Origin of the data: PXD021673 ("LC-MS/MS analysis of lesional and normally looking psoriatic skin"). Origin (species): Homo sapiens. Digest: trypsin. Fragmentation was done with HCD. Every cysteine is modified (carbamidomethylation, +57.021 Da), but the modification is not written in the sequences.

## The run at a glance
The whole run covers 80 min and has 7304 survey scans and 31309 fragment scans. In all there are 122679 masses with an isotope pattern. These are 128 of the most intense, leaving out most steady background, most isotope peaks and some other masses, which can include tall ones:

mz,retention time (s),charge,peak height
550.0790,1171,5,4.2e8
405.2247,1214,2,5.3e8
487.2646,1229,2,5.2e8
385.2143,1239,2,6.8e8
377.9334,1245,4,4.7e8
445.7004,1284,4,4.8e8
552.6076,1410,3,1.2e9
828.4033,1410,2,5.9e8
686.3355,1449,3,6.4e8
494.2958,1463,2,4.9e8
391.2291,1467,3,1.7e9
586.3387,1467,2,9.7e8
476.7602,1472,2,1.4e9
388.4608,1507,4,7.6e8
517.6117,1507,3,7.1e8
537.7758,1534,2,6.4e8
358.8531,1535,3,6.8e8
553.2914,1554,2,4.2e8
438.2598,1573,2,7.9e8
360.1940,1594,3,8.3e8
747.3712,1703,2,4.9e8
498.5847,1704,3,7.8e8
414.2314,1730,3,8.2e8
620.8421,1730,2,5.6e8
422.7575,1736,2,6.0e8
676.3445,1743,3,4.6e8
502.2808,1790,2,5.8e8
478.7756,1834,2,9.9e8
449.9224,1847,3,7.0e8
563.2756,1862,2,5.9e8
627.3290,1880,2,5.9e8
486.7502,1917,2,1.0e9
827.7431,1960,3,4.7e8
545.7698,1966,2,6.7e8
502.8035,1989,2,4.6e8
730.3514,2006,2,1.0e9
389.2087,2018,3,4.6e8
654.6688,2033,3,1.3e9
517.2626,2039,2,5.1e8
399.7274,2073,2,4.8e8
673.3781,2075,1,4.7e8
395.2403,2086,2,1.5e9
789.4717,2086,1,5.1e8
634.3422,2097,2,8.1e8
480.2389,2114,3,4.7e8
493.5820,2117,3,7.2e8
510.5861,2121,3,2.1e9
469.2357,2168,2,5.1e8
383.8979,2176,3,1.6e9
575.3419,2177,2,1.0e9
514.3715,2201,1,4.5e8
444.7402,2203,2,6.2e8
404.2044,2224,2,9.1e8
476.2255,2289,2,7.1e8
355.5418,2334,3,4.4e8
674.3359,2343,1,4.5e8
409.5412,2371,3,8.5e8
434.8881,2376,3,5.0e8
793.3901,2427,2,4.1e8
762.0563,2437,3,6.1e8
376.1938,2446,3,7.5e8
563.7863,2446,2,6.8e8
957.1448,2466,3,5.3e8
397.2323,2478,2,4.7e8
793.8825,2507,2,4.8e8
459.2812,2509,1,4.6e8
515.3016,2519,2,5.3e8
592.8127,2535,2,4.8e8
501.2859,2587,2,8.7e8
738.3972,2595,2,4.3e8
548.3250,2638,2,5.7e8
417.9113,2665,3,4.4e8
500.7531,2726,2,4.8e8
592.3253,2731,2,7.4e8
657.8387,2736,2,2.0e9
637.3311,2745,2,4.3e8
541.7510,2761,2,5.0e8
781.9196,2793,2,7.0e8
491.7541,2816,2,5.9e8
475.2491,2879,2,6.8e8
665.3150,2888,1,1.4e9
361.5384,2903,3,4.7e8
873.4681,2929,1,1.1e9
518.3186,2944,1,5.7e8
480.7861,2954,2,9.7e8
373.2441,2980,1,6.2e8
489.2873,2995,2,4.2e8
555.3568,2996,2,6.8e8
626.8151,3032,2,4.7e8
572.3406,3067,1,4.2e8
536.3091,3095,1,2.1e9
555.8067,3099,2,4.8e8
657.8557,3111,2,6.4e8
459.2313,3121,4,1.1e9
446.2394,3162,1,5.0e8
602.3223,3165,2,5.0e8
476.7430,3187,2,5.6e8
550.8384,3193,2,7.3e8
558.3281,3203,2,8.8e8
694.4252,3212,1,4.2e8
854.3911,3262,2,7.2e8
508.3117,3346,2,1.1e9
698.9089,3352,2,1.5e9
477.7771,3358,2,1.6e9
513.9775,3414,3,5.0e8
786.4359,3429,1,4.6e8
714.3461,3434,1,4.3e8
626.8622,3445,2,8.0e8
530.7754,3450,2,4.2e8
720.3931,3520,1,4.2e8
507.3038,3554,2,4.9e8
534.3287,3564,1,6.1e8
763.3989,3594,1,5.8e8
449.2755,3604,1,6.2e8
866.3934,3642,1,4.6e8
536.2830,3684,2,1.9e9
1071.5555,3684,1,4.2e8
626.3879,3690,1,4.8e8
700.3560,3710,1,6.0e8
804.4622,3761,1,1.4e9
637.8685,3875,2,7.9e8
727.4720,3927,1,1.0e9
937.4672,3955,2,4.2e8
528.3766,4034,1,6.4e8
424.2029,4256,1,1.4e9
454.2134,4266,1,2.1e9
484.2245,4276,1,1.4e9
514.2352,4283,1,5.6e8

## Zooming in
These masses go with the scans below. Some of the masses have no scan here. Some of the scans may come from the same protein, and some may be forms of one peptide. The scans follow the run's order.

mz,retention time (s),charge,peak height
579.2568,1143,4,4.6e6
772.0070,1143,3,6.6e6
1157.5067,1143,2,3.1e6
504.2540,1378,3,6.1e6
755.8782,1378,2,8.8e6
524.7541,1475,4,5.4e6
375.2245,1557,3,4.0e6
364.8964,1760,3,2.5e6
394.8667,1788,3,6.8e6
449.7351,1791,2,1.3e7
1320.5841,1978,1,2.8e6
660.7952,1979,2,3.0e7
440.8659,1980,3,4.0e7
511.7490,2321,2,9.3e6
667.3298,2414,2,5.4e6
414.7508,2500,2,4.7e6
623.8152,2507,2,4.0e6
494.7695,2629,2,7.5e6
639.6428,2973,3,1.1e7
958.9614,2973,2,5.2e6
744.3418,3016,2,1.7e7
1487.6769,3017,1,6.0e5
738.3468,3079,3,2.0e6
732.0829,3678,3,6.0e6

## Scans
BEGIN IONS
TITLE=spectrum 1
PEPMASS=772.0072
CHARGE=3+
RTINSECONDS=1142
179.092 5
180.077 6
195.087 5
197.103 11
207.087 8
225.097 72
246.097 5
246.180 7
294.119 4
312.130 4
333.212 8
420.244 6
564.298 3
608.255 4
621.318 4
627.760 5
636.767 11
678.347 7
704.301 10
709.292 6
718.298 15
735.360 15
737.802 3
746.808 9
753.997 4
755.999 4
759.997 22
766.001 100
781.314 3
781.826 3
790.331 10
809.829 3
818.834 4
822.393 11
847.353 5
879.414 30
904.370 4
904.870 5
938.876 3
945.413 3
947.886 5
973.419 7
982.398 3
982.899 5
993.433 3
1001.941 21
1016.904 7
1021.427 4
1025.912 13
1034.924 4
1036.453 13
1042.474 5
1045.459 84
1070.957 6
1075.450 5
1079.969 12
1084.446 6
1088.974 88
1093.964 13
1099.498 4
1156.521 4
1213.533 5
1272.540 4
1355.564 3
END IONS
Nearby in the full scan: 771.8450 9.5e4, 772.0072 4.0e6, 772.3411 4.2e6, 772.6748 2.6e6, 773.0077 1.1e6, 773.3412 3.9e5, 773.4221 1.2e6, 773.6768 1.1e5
Peak annotations:
m/z 246.18: y2+ +VK
m/z 333.21: y3+ +S
m/z 420.24: y4+ +S
m/z 564.30: y6+ +GS
m/z 621.32: y7+ +G
m/z 678.35: y8+ +G
m/z 735.36: y9+ +G
m/z 822.39: y10+ +S
m/z 879.41: y11+ +G
m/z 1042.47: y12+ +Y
m/z 1099.50: y13+ +G
m/z 1156.52: y14+ +G
m/z 1213.53: y15+ +G
m/z 973.42: y24++
m/z 1001.94: y25++ +G
m/z 1045.46: y26++ +S
m/z 1088.97: y27++ +S
m/z 225.10: b2+ +HS
m/z 312.13: b3+ +S
m/z 608.26: b15++
m/z 1272.54: b16+ +G
m/z 636.77: b16++
m/z 718.30: b17++ +Y
m/z 746.81: b18++ +G
m/z 790.33: b19++ +S
m/z 818.83: b20++ +G
m/z 847.35: b21++ +G
m/z 904.37: b23++ +GG
m/z 947.89: b24++ +S
m/z 1034.92: b26++ +SS
m/z 1084.45: b27++ +V
m/z 993.43: y25-NH3++
m/z 1036.45: y26-H2O++
m/z 1079.97: y27-H2O++
m/z 207.09: b2-H2O+
m/z 294.12: b3-H2O+
m/z 709.29: b8-NH3+
m/z 627.76: b16-H2O++
m/z 737.80: b18-H2O++
m/z 781.31: b19-H2O++
m/z 809.83: b20-H2O++
m/z 938.88: b24-H2O++
m/z 982.40: b25-H2O++
m/z 982.90: b25-NH3++
m/z 1025.91: b26-H2O++
m/z 1075.45: b27-H2O++
m/z 197.10: a2+
m/z 766.00: precursor-H2O+++
m/z 904.87: b23++ isotope
Peptide candidates:
1. HSSGGGSRGGSSSGGGYGSGGGGSSSVK (99%)

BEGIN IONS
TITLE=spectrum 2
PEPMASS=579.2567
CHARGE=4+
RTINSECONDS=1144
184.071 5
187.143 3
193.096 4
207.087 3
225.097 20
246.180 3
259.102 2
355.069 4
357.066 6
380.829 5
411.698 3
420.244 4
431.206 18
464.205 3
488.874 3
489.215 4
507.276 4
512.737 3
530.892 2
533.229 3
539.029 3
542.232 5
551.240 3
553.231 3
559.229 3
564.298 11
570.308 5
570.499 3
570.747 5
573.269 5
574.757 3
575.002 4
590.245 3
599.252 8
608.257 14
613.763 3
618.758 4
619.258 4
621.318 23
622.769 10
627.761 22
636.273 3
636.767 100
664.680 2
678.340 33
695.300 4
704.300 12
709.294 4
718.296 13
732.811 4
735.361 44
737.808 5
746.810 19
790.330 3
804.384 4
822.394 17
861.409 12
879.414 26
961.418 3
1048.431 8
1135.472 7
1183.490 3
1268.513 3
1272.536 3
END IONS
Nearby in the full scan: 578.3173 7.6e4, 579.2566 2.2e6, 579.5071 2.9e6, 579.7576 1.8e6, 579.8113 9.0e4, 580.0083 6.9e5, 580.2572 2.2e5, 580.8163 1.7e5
Same neutral mass as scan 1, at another charge and at about the same time. Shared peaks include scan 1's y2+, y4+, y6+, y7+, y8+, y9+, y10+ and y11+.
Peak annotations:
m/z 246.18: y2+ +VK
m/z 420.24: y4+ +SS
m/z 507.28: y5+ +S
m/z 564.30: y6+ +G
m/z 621.32: y7+ +G
m/z 678.34: y8+ +G
m/z 735.36: y9+ +G
m/z 822.39: y10+ +S
m/z 411.70: y10++
m/z 879.41: y11+ +G
m/z 225.10: b2+ +HS
m/z 464.21: b11++
m/z 551.24: b13++ +SS
m/z 608.26: b15++ +GG
m/z 1272.54: b16+ +G
m/z 636.77: b16++
m/z 718.30: b17++ +Y
m/z 746.81: b18++ +G
m/z 790.33: b19++ +S
m/z 804.38: y10-H2O+
m/z 861.41: y11-H2O+
m/z 431.21: y11-H2O++
m/z 512.74: y12-H2O++
m/z 207.09: b2-H2O+
m/z 709.29: b8-NH3+
m/z 542.23: b13-H2O++
m/z 599.25: b15-H2O++
m/z 627.76: b16-H2O++
m/z 737.81: b18-H2O++
m/z 574.76: precursor-H2O++++
m/z 575.00: precursor-NH3++++
m/z 259.10: int(SGGG)
Peptide candidates:
1. HSSGGGSRGGSSSGGGYGSGGGGSSSVK (99%)

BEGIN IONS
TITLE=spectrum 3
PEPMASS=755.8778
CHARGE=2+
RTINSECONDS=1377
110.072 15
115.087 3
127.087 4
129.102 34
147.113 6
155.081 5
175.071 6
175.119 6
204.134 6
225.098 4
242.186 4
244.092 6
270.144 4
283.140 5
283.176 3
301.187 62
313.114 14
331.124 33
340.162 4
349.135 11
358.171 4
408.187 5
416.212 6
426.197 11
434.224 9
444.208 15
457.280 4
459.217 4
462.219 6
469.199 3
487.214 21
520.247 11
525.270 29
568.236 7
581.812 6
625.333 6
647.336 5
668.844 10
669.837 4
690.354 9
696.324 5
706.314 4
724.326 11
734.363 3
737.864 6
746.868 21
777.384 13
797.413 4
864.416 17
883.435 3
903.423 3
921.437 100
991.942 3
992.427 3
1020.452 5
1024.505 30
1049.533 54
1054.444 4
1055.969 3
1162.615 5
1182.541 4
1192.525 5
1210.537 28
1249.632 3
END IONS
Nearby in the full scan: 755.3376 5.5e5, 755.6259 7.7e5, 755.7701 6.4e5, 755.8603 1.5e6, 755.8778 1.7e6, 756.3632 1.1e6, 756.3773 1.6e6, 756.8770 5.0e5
Peak annotations:
m/z 175.12: y1+ +R
m/z 520.25: y6+
m/z 690.35: y8+ +GL
m/z 777.38: y9+ +S
m/z 864.42: y10+ +S
m/z 921.44: y11+ +G
m/z 1049.53: y12+ +K
m/z 525.27: y12++
m/z 1162.62: y13+ +I
m/z 581.81: y13++
m/z 625.33: y14++ +S
m/z 668.84: y15++ +S
m/z 175.07: b2+ +SS
m/z 349.14: b4+ +SS
m/z 462.22: b5+ +I
m/z 647.34: b7+ +KG
m/z 734.36: b8+ +S
m/z 903.42: y11-H2O+
m/z 244.09: b3-H2O+
m/z 331.12: b4-H2O+
m/z 444.21: b5-H2O+
m/z 434.22: a5+
m/z 746.87: precursor-H2O++
m/z 242.19: int(IK)
Peptide candidates:
1. SSSSIKGSSGLGGGSSR (99%)

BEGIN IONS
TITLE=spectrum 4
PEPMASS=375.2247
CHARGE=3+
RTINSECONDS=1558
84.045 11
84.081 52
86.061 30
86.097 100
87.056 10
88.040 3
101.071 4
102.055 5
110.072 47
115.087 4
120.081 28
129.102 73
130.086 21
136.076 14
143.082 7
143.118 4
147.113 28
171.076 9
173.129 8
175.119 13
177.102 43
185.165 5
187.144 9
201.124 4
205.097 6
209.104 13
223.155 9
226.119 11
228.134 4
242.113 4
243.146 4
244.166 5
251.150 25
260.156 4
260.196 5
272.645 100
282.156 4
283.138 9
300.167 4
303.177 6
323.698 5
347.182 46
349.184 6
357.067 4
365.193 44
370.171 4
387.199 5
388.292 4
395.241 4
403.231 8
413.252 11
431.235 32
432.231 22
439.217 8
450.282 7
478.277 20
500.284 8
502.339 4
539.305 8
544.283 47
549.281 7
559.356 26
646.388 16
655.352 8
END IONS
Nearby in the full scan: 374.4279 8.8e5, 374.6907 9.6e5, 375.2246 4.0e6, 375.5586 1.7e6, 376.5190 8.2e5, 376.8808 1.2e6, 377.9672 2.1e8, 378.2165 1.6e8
Peak annotations:
m/z 147.11: y1+ +K
m/z 260.20: y2+ +I
m/z 388.29: y3+ +K
m/z 502.34: y4+ +N
m/z 559.36: y5+ +G
m/z 646.39: y6+ +S
m/z 323.70: y6++
m/z 251.15: b2+ +HL
m/z 365.19: b3+ +N
m/z 478.28: b4+ +L
m/z 129.10: y1-H2O+
m/z 130.09: y1-NH3+
m/z 347.18: b3-H2O+
m/z 223.16: a2+
m/z 450.28: a4+
m/z 300.17: int(GNK)
m/z 387.20: int(SGNK)
m/z 413.25: int(GNKI)
m/z 84.08: imm. K-NH3
m/z 86.10: imm. L/I
m/z 87.06: imm. N
m/z 110.07: imm. H
Peptide candidates:
1. HLNLSGNKIK (98%)

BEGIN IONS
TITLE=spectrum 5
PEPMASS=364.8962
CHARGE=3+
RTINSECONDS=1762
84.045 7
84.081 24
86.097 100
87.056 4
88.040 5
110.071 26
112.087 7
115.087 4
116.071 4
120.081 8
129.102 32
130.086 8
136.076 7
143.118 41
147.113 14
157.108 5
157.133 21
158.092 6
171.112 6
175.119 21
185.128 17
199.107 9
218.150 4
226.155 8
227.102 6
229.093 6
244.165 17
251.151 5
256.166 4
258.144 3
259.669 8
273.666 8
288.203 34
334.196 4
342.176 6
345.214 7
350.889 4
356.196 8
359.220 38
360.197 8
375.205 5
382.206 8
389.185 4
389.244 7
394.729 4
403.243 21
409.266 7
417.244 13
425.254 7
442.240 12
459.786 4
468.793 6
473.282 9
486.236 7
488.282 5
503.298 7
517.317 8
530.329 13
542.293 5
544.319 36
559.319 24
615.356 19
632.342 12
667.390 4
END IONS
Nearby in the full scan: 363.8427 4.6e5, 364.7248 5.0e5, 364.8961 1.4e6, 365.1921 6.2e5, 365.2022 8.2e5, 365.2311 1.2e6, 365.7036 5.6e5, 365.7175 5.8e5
Peak annotations:
m/z 175.12: y1+ +R
m/z 288.20: y2+ +L
m/z 417.24: y3+ +E
m/z 530.33: y4+ +L
m/z 667.39: y5+ +H
m/z 334.20: y5++
m/z 468.79: y7++ +RI
m/z 157.11: b2++ +RR
m/z 403.24: b6++
m/z 459.79: b7++ +L
m/z 158.09: y1-NH3+
m/z 409.27: b3-NH3+
m/z 273.67: b4-NH3++
m/z 394.73: b6-NH3++
m/z 359.22: precursor-NH3+++
m/z 84.05: imm. E-H2O
m/z 86.10: imm. L/I
m/z 110.07: imm. H
m/z 112.09: imm. R-NH3
Peptide candidates:
1. RRIHLELR (99%)

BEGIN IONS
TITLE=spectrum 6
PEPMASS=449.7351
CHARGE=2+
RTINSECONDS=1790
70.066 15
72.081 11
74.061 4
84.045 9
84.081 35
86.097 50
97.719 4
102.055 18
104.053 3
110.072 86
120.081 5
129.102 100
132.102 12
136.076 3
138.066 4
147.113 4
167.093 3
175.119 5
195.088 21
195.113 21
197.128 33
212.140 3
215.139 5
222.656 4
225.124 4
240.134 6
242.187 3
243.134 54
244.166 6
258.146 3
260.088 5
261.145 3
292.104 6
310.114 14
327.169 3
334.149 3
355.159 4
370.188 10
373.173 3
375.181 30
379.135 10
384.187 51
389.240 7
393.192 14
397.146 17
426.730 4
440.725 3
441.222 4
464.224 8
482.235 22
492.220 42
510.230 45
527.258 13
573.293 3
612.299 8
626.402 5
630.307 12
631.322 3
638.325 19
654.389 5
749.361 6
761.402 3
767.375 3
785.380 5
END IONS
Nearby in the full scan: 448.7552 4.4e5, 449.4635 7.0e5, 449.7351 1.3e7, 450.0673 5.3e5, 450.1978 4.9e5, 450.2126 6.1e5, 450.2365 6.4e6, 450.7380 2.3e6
Peak annotations:
m/z 132.10: y1+ +I
m/z 261.15: y2+ +E
m/z 389.24: y3+ +K
m/z 761.40: y7+
m/z 195.09: b2+ +HG
m/z 310.11: b3+ +D
m/z 397.15: b4+ +S
m/z 510.23: b5+ +L
m/z 638.33: b6+ +K
m/z 767.38: b7+ +E
m/z 384.19: b7++
m/z 243.13: y2-H2O+
m/z 292.10: b3-H2O+
m/z 379.14: b4-H2O+
m/z 492.22: b5-H2O+
m/z 749.36: b7-H2O+
m/z 375.18: b7-H2O++
m/z 167.09: a2+
m/z 482.24: a5+
m/z 440.73: precursor-H2O++
m/z 441.22: precursor-NH3++
m/z 240.13: int(KE-H2O)
m/z 242.19: int(LK)
m/z 258.15: int(KE)
m/z 260.09: int(GDS)
m/z 373.17: int(GDSL)
m/z 84.05: imm. E-H2O
m/z 84.08: imm. K-NH3
m/z 86.10: imm. L/I
m/z 102.06: imm. E
m/z 110.07: imm. H
Peptide candidates:
1. HGDSLKEI (99%)

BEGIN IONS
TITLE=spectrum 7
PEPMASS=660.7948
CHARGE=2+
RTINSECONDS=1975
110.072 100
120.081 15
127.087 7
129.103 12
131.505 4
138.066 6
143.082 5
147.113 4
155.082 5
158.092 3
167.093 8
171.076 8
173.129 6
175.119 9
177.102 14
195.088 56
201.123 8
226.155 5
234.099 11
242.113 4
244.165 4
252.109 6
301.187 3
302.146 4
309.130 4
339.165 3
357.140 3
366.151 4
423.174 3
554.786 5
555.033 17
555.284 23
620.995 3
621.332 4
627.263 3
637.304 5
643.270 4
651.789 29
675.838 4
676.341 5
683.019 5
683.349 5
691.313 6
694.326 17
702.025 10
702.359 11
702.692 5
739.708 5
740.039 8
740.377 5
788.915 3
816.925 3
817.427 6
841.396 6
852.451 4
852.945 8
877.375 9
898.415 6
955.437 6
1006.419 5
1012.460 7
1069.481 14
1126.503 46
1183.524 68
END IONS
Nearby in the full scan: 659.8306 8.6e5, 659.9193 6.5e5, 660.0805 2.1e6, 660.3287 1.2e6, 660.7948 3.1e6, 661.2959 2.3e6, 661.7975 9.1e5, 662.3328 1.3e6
Peak annotations:
m/z 175.12: y1+ +R
m/z 637.30: y7+
m/z 694.33: y8+ +G
m/z 841.40: y9+ +F
m/z 898.42: y10+ +G
m/z 955.44: y11+ +G
m/z 1012.46: y12+ +G
m/z 1069.48: y13+ +G
m/z 1126.50: y14+ +G
m/z 1183.52: y15+ +G
m/z 195.09: b2+ +HG
m/z 252.11: b3+ +G
m/z 309.13: b4+ +G
m/z 366.15: b5+ +G
m/z 423.17: b6+ +G
m/z 627.26: b8+ +GF
m/z 158.09: y1-NH3+
m/z 302.15: y3-NH3+
m/z 234.10: b3-H2O+
m/z 167.09: a2+
m/z 651.79: precursor-H2O++
m/z 110.07: imm. H
m/z 120.08: imm. F
Peptide candidates:
1. HGGGGGGFGGGGFGSR (99%)

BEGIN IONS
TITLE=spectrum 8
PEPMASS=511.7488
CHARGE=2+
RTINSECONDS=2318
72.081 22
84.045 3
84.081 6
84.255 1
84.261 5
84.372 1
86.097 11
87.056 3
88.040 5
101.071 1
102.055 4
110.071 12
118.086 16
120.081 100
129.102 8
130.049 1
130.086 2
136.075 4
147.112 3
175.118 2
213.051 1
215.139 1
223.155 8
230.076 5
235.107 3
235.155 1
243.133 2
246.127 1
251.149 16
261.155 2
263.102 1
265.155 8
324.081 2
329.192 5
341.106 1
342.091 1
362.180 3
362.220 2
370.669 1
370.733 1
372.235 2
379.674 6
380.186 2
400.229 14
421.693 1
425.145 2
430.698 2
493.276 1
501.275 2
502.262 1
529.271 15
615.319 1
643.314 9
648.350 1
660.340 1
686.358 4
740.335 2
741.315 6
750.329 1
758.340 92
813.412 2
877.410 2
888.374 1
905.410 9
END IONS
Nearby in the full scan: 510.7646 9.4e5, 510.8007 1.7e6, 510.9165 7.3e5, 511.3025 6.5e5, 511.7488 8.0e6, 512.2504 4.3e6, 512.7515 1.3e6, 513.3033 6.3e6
Peak annotations:
m/z 118.09: y1+ +V
m/z 265.16: y2+ +F
m/z 329.19: b3+ +RTA
m/z 400.23: b4+ +A
m/z 529.27: b5+ +E
m/z 643.31: b6+ +N
m/z 758.34: b7+ +D
m/z 379.67: b7++
m/z 905.41: b8+ +F
m/z 740.34: b7-H2O+
m/z 741.32: b7-NH3+
m/z 370.67: b7-H2O++
m/z 888.37: b8-NH3+
m/z 372.24: a4+
m/z 501.28: a5+
m/z 615.32: a6+
m/z 877.41: a8+
m/z 230.08: int(ND)
m/z 235.11: int(DF-CO)
m/z 263.10: int(DF)
m/z 72.08: imm. V
m/z 84.05: imm. E-H2O
m/z 87.06: imm. N
m/z 88.04: imm. D
m/z 102.06: imm. E
m/z 120.08: imm. F
Peptide candidates:
1. RTAAENDFV (99%)

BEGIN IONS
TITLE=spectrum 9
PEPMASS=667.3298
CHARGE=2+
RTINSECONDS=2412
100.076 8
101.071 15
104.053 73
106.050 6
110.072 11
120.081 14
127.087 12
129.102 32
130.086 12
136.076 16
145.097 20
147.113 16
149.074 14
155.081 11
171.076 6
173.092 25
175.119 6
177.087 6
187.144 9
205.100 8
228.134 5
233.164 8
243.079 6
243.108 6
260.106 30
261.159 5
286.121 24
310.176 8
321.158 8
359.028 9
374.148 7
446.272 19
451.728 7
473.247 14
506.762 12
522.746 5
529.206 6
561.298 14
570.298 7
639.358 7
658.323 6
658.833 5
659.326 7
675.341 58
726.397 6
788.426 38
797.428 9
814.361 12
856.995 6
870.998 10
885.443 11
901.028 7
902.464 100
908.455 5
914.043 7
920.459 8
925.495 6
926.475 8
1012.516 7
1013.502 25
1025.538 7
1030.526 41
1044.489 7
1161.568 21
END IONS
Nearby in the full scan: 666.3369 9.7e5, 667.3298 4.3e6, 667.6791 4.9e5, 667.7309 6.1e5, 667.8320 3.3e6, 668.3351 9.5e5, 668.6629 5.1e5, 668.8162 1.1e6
Peak annotations:
m/z 106.05: y1+ +S
m/z 177.09: y2+ +A
m/z 446.27: y4+ +RL
m/z 561.30: y5+ +D
m/z 675.34: y6+ +N
m/z 788.43: y7+ +L
m/z 902.46: y8+ +N
m/z 1030.53: y9+ +Q
m/z 1161.57: y10+ +M
m/z 173.09: b2+ +AT
m/z 1044.49: b9+
m/z 522.75: b9++
m/z 885.44: y8-NH3+
m/z 1012.52: y9-H2O+
m/z 1013.50: y9-NH3+
m/z 506.76: y9-H2O++
m/z 155.08: b2-H2O+
m/z 286.12: b3-H2O+
m/z 529.21: b5-NH3+
m/z 145.10: a2+
m/z 658.32: precursor-H2O++
m/z 228.13: int(NL)
m/z 243.11: int(QN)
m/z 260.11: int(MQ)
m/z 374.15: int(MQN)
m/z 101.07: imm. Q
m/z 104.05: imm. M
Peptide candidates:
1. ATMQNLNDRLAS (99%)

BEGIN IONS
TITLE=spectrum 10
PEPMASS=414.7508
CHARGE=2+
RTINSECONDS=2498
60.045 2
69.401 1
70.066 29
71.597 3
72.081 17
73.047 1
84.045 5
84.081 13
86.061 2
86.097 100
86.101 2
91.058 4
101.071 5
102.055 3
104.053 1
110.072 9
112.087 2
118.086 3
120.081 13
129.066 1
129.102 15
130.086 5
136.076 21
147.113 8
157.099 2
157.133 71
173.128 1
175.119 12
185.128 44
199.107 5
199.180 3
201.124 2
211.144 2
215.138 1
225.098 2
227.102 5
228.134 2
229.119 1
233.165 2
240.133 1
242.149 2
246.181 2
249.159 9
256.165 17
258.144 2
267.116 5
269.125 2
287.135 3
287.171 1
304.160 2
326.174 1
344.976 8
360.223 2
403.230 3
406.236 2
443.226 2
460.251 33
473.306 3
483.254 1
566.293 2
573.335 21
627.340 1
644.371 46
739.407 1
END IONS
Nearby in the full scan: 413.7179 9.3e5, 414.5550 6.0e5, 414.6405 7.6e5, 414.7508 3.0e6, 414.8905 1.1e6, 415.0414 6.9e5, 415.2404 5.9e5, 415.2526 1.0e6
Peak annotations:
m/z 175.12: y1+ +R
m/z 304.16: y2+ +E
m/z 403.23: y3+ +V
m/z 460.25: y4+ +G
m/z 573.34: y5+ +L
m/z 287.17: y5++
m/z 644.37: y6+ +A
m/z 185.13: b2+ +AL
m/z 256.17: b3+ +A
m/z 287.14: y2-NH3+
m/z 443.23: y4-NH3+
m/z 627.34: y6-NH3+
m/z 157.13: a2+
m/z 406.24: precursor-NH3++
m/z 129.10: int(GV-CO)
m/z 157.10: int(GV)
m/z 201.12: int(VE-CO)
m/z 229.12: int(VE)
m/z 242.15: int(ALG)
m/z 72.08: imm. V
m/z 84.05: imm. E-H2O
m/z 86.10: imm. L/I
m/z 102.06: imm. E
m/z 112.09: imm. R-NH3
Peptide candidates:
1. ALALGVER (99%)

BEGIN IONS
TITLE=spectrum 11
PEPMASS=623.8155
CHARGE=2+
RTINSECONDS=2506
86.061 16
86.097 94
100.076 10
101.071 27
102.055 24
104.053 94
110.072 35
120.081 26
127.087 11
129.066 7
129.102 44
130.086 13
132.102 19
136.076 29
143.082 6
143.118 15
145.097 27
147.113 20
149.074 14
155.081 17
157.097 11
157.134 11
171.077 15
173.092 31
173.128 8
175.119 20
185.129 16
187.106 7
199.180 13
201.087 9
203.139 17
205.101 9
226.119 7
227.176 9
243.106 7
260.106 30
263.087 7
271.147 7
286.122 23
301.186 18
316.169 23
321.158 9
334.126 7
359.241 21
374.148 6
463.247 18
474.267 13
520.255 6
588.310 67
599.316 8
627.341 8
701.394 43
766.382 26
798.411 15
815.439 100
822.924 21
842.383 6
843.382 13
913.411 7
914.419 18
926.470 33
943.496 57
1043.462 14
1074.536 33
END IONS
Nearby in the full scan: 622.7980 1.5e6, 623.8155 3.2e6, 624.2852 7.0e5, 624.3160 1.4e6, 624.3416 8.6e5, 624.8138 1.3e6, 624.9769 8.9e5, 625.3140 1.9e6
Relative to scan 9, the neutral mass is about 87.03 Da lighter. Shared peaks include that scan's b2+. Moved by the same mass: that scan's y4+ to 359.24 (y3+ here), y5+ to 474.27 (y4+ here), y6+ to 588.31 (y5+ here), y7+ to 701.39 (y6+ here), y8+ to 815.44 (y7+ here).
Peak annotations:
m/z 203.14: y2+ +LA
m/z 359.24: y3+ +R
m/z 474.27: y4+ +D
m/z 588.31: y5+ +N
m/z 701.39: y6+ +L
m/z 815.44: y7+ +N
m/z 943.50: y8+ +Q
m/z 1074.54: y9+ +M
m/z 173.09: b2+ +AT
m/z 185.13: y2-H2O+
m/z 798.41: y7-NH3+
m/z 926.47: y8-NH3+
m/z 463.25: y8-H2O++
m/z 155.08: b2-H2O+
m/z 286.12: b3-H2O+
m/z 145.10: a2+
m/z 260.11: int(MQ)
m/z 374.15: int(MQN)
m/z 86.10: imm. L/I
m/z 101.07: imm. Q
m/z 104.05: imm. M
Peptide candidates:
1. ATMQNLNDRLA (99%)

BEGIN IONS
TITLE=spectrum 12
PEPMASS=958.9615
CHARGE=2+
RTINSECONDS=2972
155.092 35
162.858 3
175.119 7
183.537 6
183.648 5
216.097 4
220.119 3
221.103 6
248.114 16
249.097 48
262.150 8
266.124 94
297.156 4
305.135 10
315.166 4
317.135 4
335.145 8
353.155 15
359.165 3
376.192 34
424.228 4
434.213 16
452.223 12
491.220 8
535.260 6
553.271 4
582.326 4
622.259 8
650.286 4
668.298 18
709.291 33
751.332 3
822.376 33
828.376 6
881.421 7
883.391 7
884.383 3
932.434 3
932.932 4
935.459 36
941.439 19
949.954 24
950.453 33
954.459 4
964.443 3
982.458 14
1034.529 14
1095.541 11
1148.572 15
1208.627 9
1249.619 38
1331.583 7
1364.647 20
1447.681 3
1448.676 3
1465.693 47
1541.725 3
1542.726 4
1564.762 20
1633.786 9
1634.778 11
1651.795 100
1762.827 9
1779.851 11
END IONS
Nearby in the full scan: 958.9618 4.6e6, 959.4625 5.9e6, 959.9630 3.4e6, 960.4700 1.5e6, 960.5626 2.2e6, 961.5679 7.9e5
Peak annotations:
m/z 175.12: y1+ +R
m/z 262.15: y2+ +S
m/z 376.19: y3+ +N
m/z 491.22: y4+ +D
m/z 622.26: y5+ +M
m/z 709.29: y6+ +S
m/z 822.38: y7+ +L
m/z 935.46: y8+ +I
m/z 1034.53: y9+ +V
m/z 1148.57: y10+ +N
m/z 1249.62: y11+ +T
m/z 1364.65: y12+ +D
m/z 1465.69: y13+ +T
m/z 1564.76: y14+ +V
m/z 1651.80: y15+ +S
m/z 1779.85: y16+ +Q
m/z 266.12: b2+ +HQ
m/z 353.16: b3+ +S
m/z 452.22: b4+ +V
m/z 553.27: b5+ +T
m/z 668.30: b6+ +D
m/z 883.39: b8+ +TN
m/z 982.46: b9+ +V
m/z 1095.54: b10+ +I
m/z 1208.63: b11+ +L
m/z 1541.73: b14+ +SMD
m/z 359.17: y3-NH3+
m/z 1447.68: y13-H2O+
m/z 1448.68: y13-NH3+
m/z 1633.79: y15-H2O+
m/z 1634.78: y15-NH3+
m/z 1762.83: y16-NH3+
m/z 881.42: y16-H2O++
m/z 248.11: b2-H2O+
m/z 249.10: b2-NH3+
m/z 335.15: b3-H2O+
m/z 434.21: b4-H2O+
m/z 535.26: b5-H2O+
m/z 650.29: b6-H2O+
m/z 751.33: b7-H2O+
m/z 964.44: b9-H2O+
m/z 424.23: a4+
m/z 954.46: a9+
m/z 949.95: precursor-H2O++
m/z 950.45: precursor-NH3++
m/z 216.10: int(QS)
m/z 297.16: int(QSV-H2O)
m/z 315.17: int(QSV)
m/z 1542.73: b14+ isotope
Peptide candidates:
1. HQSVTDTNVILSMDNSR (99%)

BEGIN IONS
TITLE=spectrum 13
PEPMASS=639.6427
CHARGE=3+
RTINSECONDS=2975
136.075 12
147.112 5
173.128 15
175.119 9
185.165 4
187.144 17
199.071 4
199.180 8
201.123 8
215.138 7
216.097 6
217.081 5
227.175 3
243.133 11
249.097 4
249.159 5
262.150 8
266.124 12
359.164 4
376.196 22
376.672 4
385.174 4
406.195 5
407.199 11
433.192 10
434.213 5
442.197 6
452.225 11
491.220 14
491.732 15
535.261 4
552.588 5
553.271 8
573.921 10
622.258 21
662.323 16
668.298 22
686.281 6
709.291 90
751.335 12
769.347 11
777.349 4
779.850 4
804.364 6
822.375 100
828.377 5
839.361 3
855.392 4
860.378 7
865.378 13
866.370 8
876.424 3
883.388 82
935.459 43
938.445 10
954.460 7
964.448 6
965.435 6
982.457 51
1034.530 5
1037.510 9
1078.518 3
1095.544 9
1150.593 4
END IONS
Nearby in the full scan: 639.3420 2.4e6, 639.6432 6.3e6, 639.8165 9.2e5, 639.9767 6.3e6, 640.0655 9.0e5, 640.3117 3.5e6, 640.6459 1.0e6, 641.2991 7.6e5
The same neutral mass as scan 12, at another charge and at about the same time. The peaks in common include scan 12's y2+, y3+, y4+, y5+, y6+, y7+, y8+ and y9+.
Peak annotations:
m/z 175.12: y1+ +R
m/z 262.15: y2+ +S
m/z 376.20: y3+ +N
m/z 491.22: y4+ +D
m/z 622.26: y5+ +M
m/z 709.29: y6+ +S
m/z 822.38: y7+ +L
m/z 935.46: y8+ +I
m/z 1034.53: y9+ +V
m/z 266.12: b2+ +HQ
m/z 452.23: b4+ +SV
m/z 553.27: b5+ +T
m/z 668.30: b6+ +D
m/z 769.35: b7+ +T
m/z 385.17: b7++
m/z 883.39: b8+ +N
m/z 442.20: b8++
m/z 982.46: b9+ +V
m/z 491.73: b9++
m/z 1095.54: b10+ +I
m/z 359.16: y3-NH3+
m/z 804.36: y7-H2O+
m/z 249.10: b2-NH3+
m/z 434.21: b4-H2O+
m/z 535.26: b5-H2O+
m/z 751.34: b7-H2O+
m/z 865.38: b8-H2O+
m/z 433.19: b8-H2O++
m/z 964.45: b9-H2O+
m/z 965.44: b9-NH3+
m/z 1078.52: b10-NH3+
m/z 855.39: a8+
m/z 954.46: a9+
m/z 173.13: int(VT-CO)
m/z 199.07: int(TD-H2O)
m/z 199.18: int(IL-CO)
m/z 201.12: int(VT)
m/z 216.10: int(QS)
m/z 217.08: int(TD)
m/z 227.18: int(IL)
Peptide candidates:
1. HQSVTDTNVILSMDNSR (99%)

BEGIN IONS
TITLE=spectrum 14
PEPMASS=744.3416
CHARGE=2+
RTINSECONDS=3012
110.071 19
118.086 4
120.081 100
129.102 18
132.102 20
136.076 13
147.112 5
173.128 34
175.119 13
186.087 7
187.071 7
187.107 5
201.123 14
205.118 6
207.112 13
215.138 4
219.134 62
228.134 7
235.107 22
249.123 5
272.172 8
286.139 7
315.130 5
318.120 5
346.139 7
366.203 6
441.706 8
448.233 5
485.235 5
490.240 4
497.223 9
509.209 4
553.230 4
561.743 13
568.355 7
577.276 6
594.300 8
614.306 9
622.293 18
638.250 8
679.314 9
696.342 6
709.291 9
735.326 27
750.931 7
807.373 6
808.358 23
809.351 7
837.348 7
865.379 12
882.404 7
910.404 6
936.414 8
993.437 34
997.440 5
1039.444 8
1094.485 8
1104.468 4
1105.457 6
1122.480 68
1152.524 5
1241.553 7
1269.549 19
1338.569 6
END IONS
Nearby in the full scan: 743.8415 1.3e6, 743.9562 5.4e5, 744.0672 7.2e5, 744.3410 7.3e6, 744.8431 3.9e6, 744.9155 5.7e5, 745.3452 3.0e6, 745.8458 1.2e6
Peak annotations:
m/z 132.10: y1+ +I
m/z 219.13: y2+ +S
m/z 366.20: y3+ +F
m/z 187.07: b2+ +AD
m/z 286.14: b3+ +V
m/z 485.24: b5+ +QA
m/z 622.29: b6+ +H
m/z 679.31: b7+ +G
m/z 808.36: b8+ +E
m/z 865.38: b9+ +G
m/z 993.44: b10+ +Q
m/z 497.22: b10++
m/z 1122.48: b11+ +E
m/z 561.74: b11++
m/z 1269.55: b12+ +F
m/z 201.12: y2-H2O+
m/z 1104.47: b11-H2O+
m/z 1105.46: b11-NH3+
m/z 553.23: b11-NH3++
m/z 1338.57: b13-H2O+
m/z 594.30: a6+
m/z 1094.49: a11+
m/z 1241.55: a12+
m/z 186.09: int(GQ)
m/z 207.11: int(FS-CO)
m/z 228.13: int(VQ)
m/z 235.11: int(FS)
m/z 315.13: int(EGQ)
m/z 110.07: imm. H
m/z 120.08: imm. F
Peptide candidates:
1. ADVQAHGEGQEFSI (99%)

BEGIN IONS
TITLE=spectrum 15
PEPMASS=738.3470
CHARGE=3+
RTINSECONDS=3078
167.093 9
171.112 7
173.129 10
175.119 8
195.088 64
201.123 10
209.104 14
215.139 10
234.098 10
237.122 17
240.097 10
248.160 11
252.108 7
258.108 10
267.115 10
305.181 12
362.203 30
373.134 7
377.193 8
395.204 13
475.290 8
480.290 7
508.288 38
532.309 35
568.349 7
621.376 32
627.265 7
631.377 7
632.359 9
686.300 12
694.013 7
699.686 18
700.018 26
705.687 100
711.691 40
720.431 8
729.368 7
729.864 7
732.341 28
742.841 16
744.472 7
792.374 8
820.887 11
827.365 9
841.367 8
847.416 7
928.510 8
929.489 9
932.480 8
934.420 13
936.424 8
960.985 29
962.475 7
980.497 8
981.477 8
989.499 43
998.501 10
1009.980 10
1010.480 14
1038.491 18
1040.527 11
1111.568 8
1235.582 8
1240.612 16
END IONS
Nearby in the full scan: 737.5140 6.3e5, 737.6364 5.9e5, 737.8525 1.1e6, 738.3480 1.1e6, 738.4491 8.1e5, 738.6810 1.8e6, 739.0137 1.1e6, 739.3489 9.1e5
Compared with scan 7, the neutral mass is about 892.44 Da heavier. The peaks in common include scan 7's b2+, b3+ and b8+.
Peak annotations:
m/z 248.16: y2+ +TK
m/z 305.18: y3+ +G
m/z 362.20: y4+ +G
m/z 475.29: y5+ +L
m/z 532.31: y6+ +G
m/z 631.38: y7+ +V
m/z 744.47: y8+ +L
m/z 981.48: y22++
m/z 1009.98: y23++ +G
m/z 1038.49: y24++ +G
m/z 195.09: b2+ +HG
m/z 252.11: b3+ +G
m/z 627.27: b8+
m/z 841.37: b19++
m/z 932.48: y22-H3PO4++
m/z 960.99: y23-H3PO4++
m/z 989.50: y24-H3PO4++
m/z 234.10: b3-H2O+
m/z 686.30: b17-H3PO4++
m/z 742.84: b18-H3PO4++
m/z 792.37: b19-H3PO4++
m/z 820.89: b20-H3PO4++
m/z 167.09: a2+
m/z 705.69: precursor-H3PO4+++
m/z 732.34: precursor-H2O+++
m/z 171.11: int(GL)
m/z 1010.48: y23++ isotope
Peptide candidates:
1. HGGGGGGFGGGGFGSRS(+79.97)LVGLGGTK (50%)
2. HGGGGGGFGGGGFGS(+79.97)RSLVGLGGTK (35%)
3. something unlisted (15%)
Same sequence; the site is what is uncertain.

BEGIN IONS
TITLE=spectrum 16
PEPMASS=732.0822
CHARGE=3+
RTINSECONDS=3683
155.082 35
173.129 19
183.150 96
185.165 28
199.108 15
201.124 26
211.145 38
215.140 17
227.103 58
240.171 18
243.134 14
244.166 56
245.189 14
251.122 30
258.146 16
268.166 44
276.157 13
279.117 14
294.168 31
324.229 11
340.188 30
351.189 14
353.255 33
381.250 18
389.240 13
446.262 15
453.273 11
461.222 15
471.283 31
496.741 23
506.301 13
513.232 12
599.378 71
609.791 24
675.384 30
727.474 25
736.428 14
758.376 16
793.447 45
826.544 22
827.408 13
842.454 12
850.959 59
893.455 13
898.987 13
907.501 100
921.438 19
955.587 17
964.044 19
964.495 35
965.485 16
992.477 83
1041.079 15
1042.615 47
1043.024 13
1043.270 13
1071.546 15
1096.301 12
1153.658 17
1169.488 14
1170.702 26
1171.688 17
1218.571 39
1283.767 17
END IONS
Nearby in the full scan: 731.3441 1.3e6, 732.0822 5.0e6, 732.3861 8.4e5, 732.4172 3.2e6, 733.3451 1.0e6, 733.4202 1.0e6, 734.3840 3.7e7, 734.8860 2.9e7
Peak annotations:
m/z 276.16: y2+ +EK
m/z 389.24: y3+ +L
m/z 599.38: y5+ +PI
m/z 727.47: y6+ +K
m/z 826.54: y7+ +V
m/z 955.59: y8+ +E
m/z 1042.62: y9+ +S
m/z 1283.77: y11+ +LQ
m/z 736.43: y13++ +ST
m/z 793.45: y14++ +N
m/z 850.96: y15++ +D
m/z 907.50: y16++ +L
m/z 964.04: y17++ +I
m/z 675.38: y18+++ +P
m/z 1041.08: y19++ +G
m/z 268.17: b3+ +IGP
m/z 381.25: b4+ +I
m/z 258.15: y2-H2O+
m/z 1153.66: y10-NH3+
m/z 842.45: y15-NH3++
m/z 898.99: y16-NH3++
m/z 240.17: a3+
m/z 353.26: a4+
m/z 324.23: int(PIL)
m/z 453.27: int(PILE)
Peptide candidates:
1. IGPILDNSTLQSEVKPILEK (98%)

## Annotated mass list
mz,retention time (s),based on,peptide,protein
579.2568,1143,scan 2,HSSGGGSRGGSSSGGGYGSGGGGSSSVK,KRT2 (or a close relative)
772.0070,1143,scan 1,HSSGGGSRGGSSSGGGYGSGGGGSSSVK,KRT2 (or a close relative)
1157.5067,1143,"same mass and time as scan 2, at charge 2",HSSGGGSRGGSSSGGGYGSGGGGSSSVK,KRT2 (or a close relative)
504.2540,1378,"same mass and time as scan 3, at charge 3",SSSSIKGSSGLGGGSSR,KRT17 (or a close relative)
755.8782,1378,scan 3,SSSSIKGSSGLGGGSSR,KRT17 (or a close relative)
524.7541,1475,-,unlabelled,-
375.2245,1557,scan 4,HLNLSGNKIK,ANP32A (or a close relative)
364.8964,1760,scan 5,RRIHLELR,ANP32A (or a close relative)
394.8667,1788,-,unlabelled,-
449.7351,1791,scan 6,HGDSLKEI,KRT2 (or a close relative)
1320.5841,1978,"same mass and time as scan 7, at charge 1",HGGGGGGFGGGGFGSR,KRT2 (or a close relative)
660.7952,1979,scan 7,HGGGGGGFGGGGFGSR,KRT2 (or a close relative)
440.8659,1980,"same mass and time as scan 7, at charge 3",HGGGGGGFGGGGFGSR,KRT2 (or a close relative)
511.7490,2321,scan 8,RTAAENDFV,KRT2 (or a close relative)
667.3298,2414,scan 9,ATMQNLNDRLAS,KRT17 (or a close relative)
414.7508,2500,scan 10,ALALGVER,PPP2R1A (or a close relative)
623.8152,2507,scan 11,ATMQNLNDRLA,KRT17 (or a close relative)
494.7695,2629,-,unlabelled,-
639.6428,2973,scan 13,HQSVTDTNVILSMDNSR,KRT2 (or a close relative)
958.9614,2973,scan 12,HQSVTDTNVILSMDNSR,KRT2 (or a close relative)
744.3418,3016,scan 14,ADVQAHGEGQEFSI,ITIH1
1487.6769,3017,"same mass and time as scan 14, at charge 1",ADVQAHGEGQEFSI,ITIH1
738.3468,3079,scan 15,HGGGGGGFGGGGFGSRS(+79.97)LVGLGGTK (site uncertain),KRT2 (or a close relative)
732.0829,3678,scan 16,IGPILDNSTLQSEVKPILEK,PPP2R1A

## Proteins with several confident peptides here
- Scans 1, 2, 6, 7, 8, 12, 13 and 15: 6 peptides of Keratin, type II cytoskeletal 2 epidermal (KRT2, P35908). These scans cover residues 46-70, 275-283, 325-341, 385-392 and 596-623 of its 639 residues. 1 of the peptides could also come from a close relative.
- Scans 3, 9 and 11: 3 peptides of Keratin, type I cytoskeletal 17 (KRT17, Q04695). These scans cover residues 10-26 and 86-97 of its 432 residues. 2 of the peptides could also come from a close relative.
- Scans 4 and 5: 2 peptides of Acidic leucine-rich nuclear phosphoprotein 32 family member A (ANP32A, P39687). These scans cover residues 5-12 and 92-101 of its 249 residues. Each could also come from a close relative.
- Scans 10 and 16: 2 peptides of Serine/threonine-protein phosphatase 2A 65 kDa regulatory subunit A alpha isoform (PPP2R1A, P30153). These scans cover residues 39-46 and 547-566 of its 589 residues. 1 of the peptides could also come from a close relative.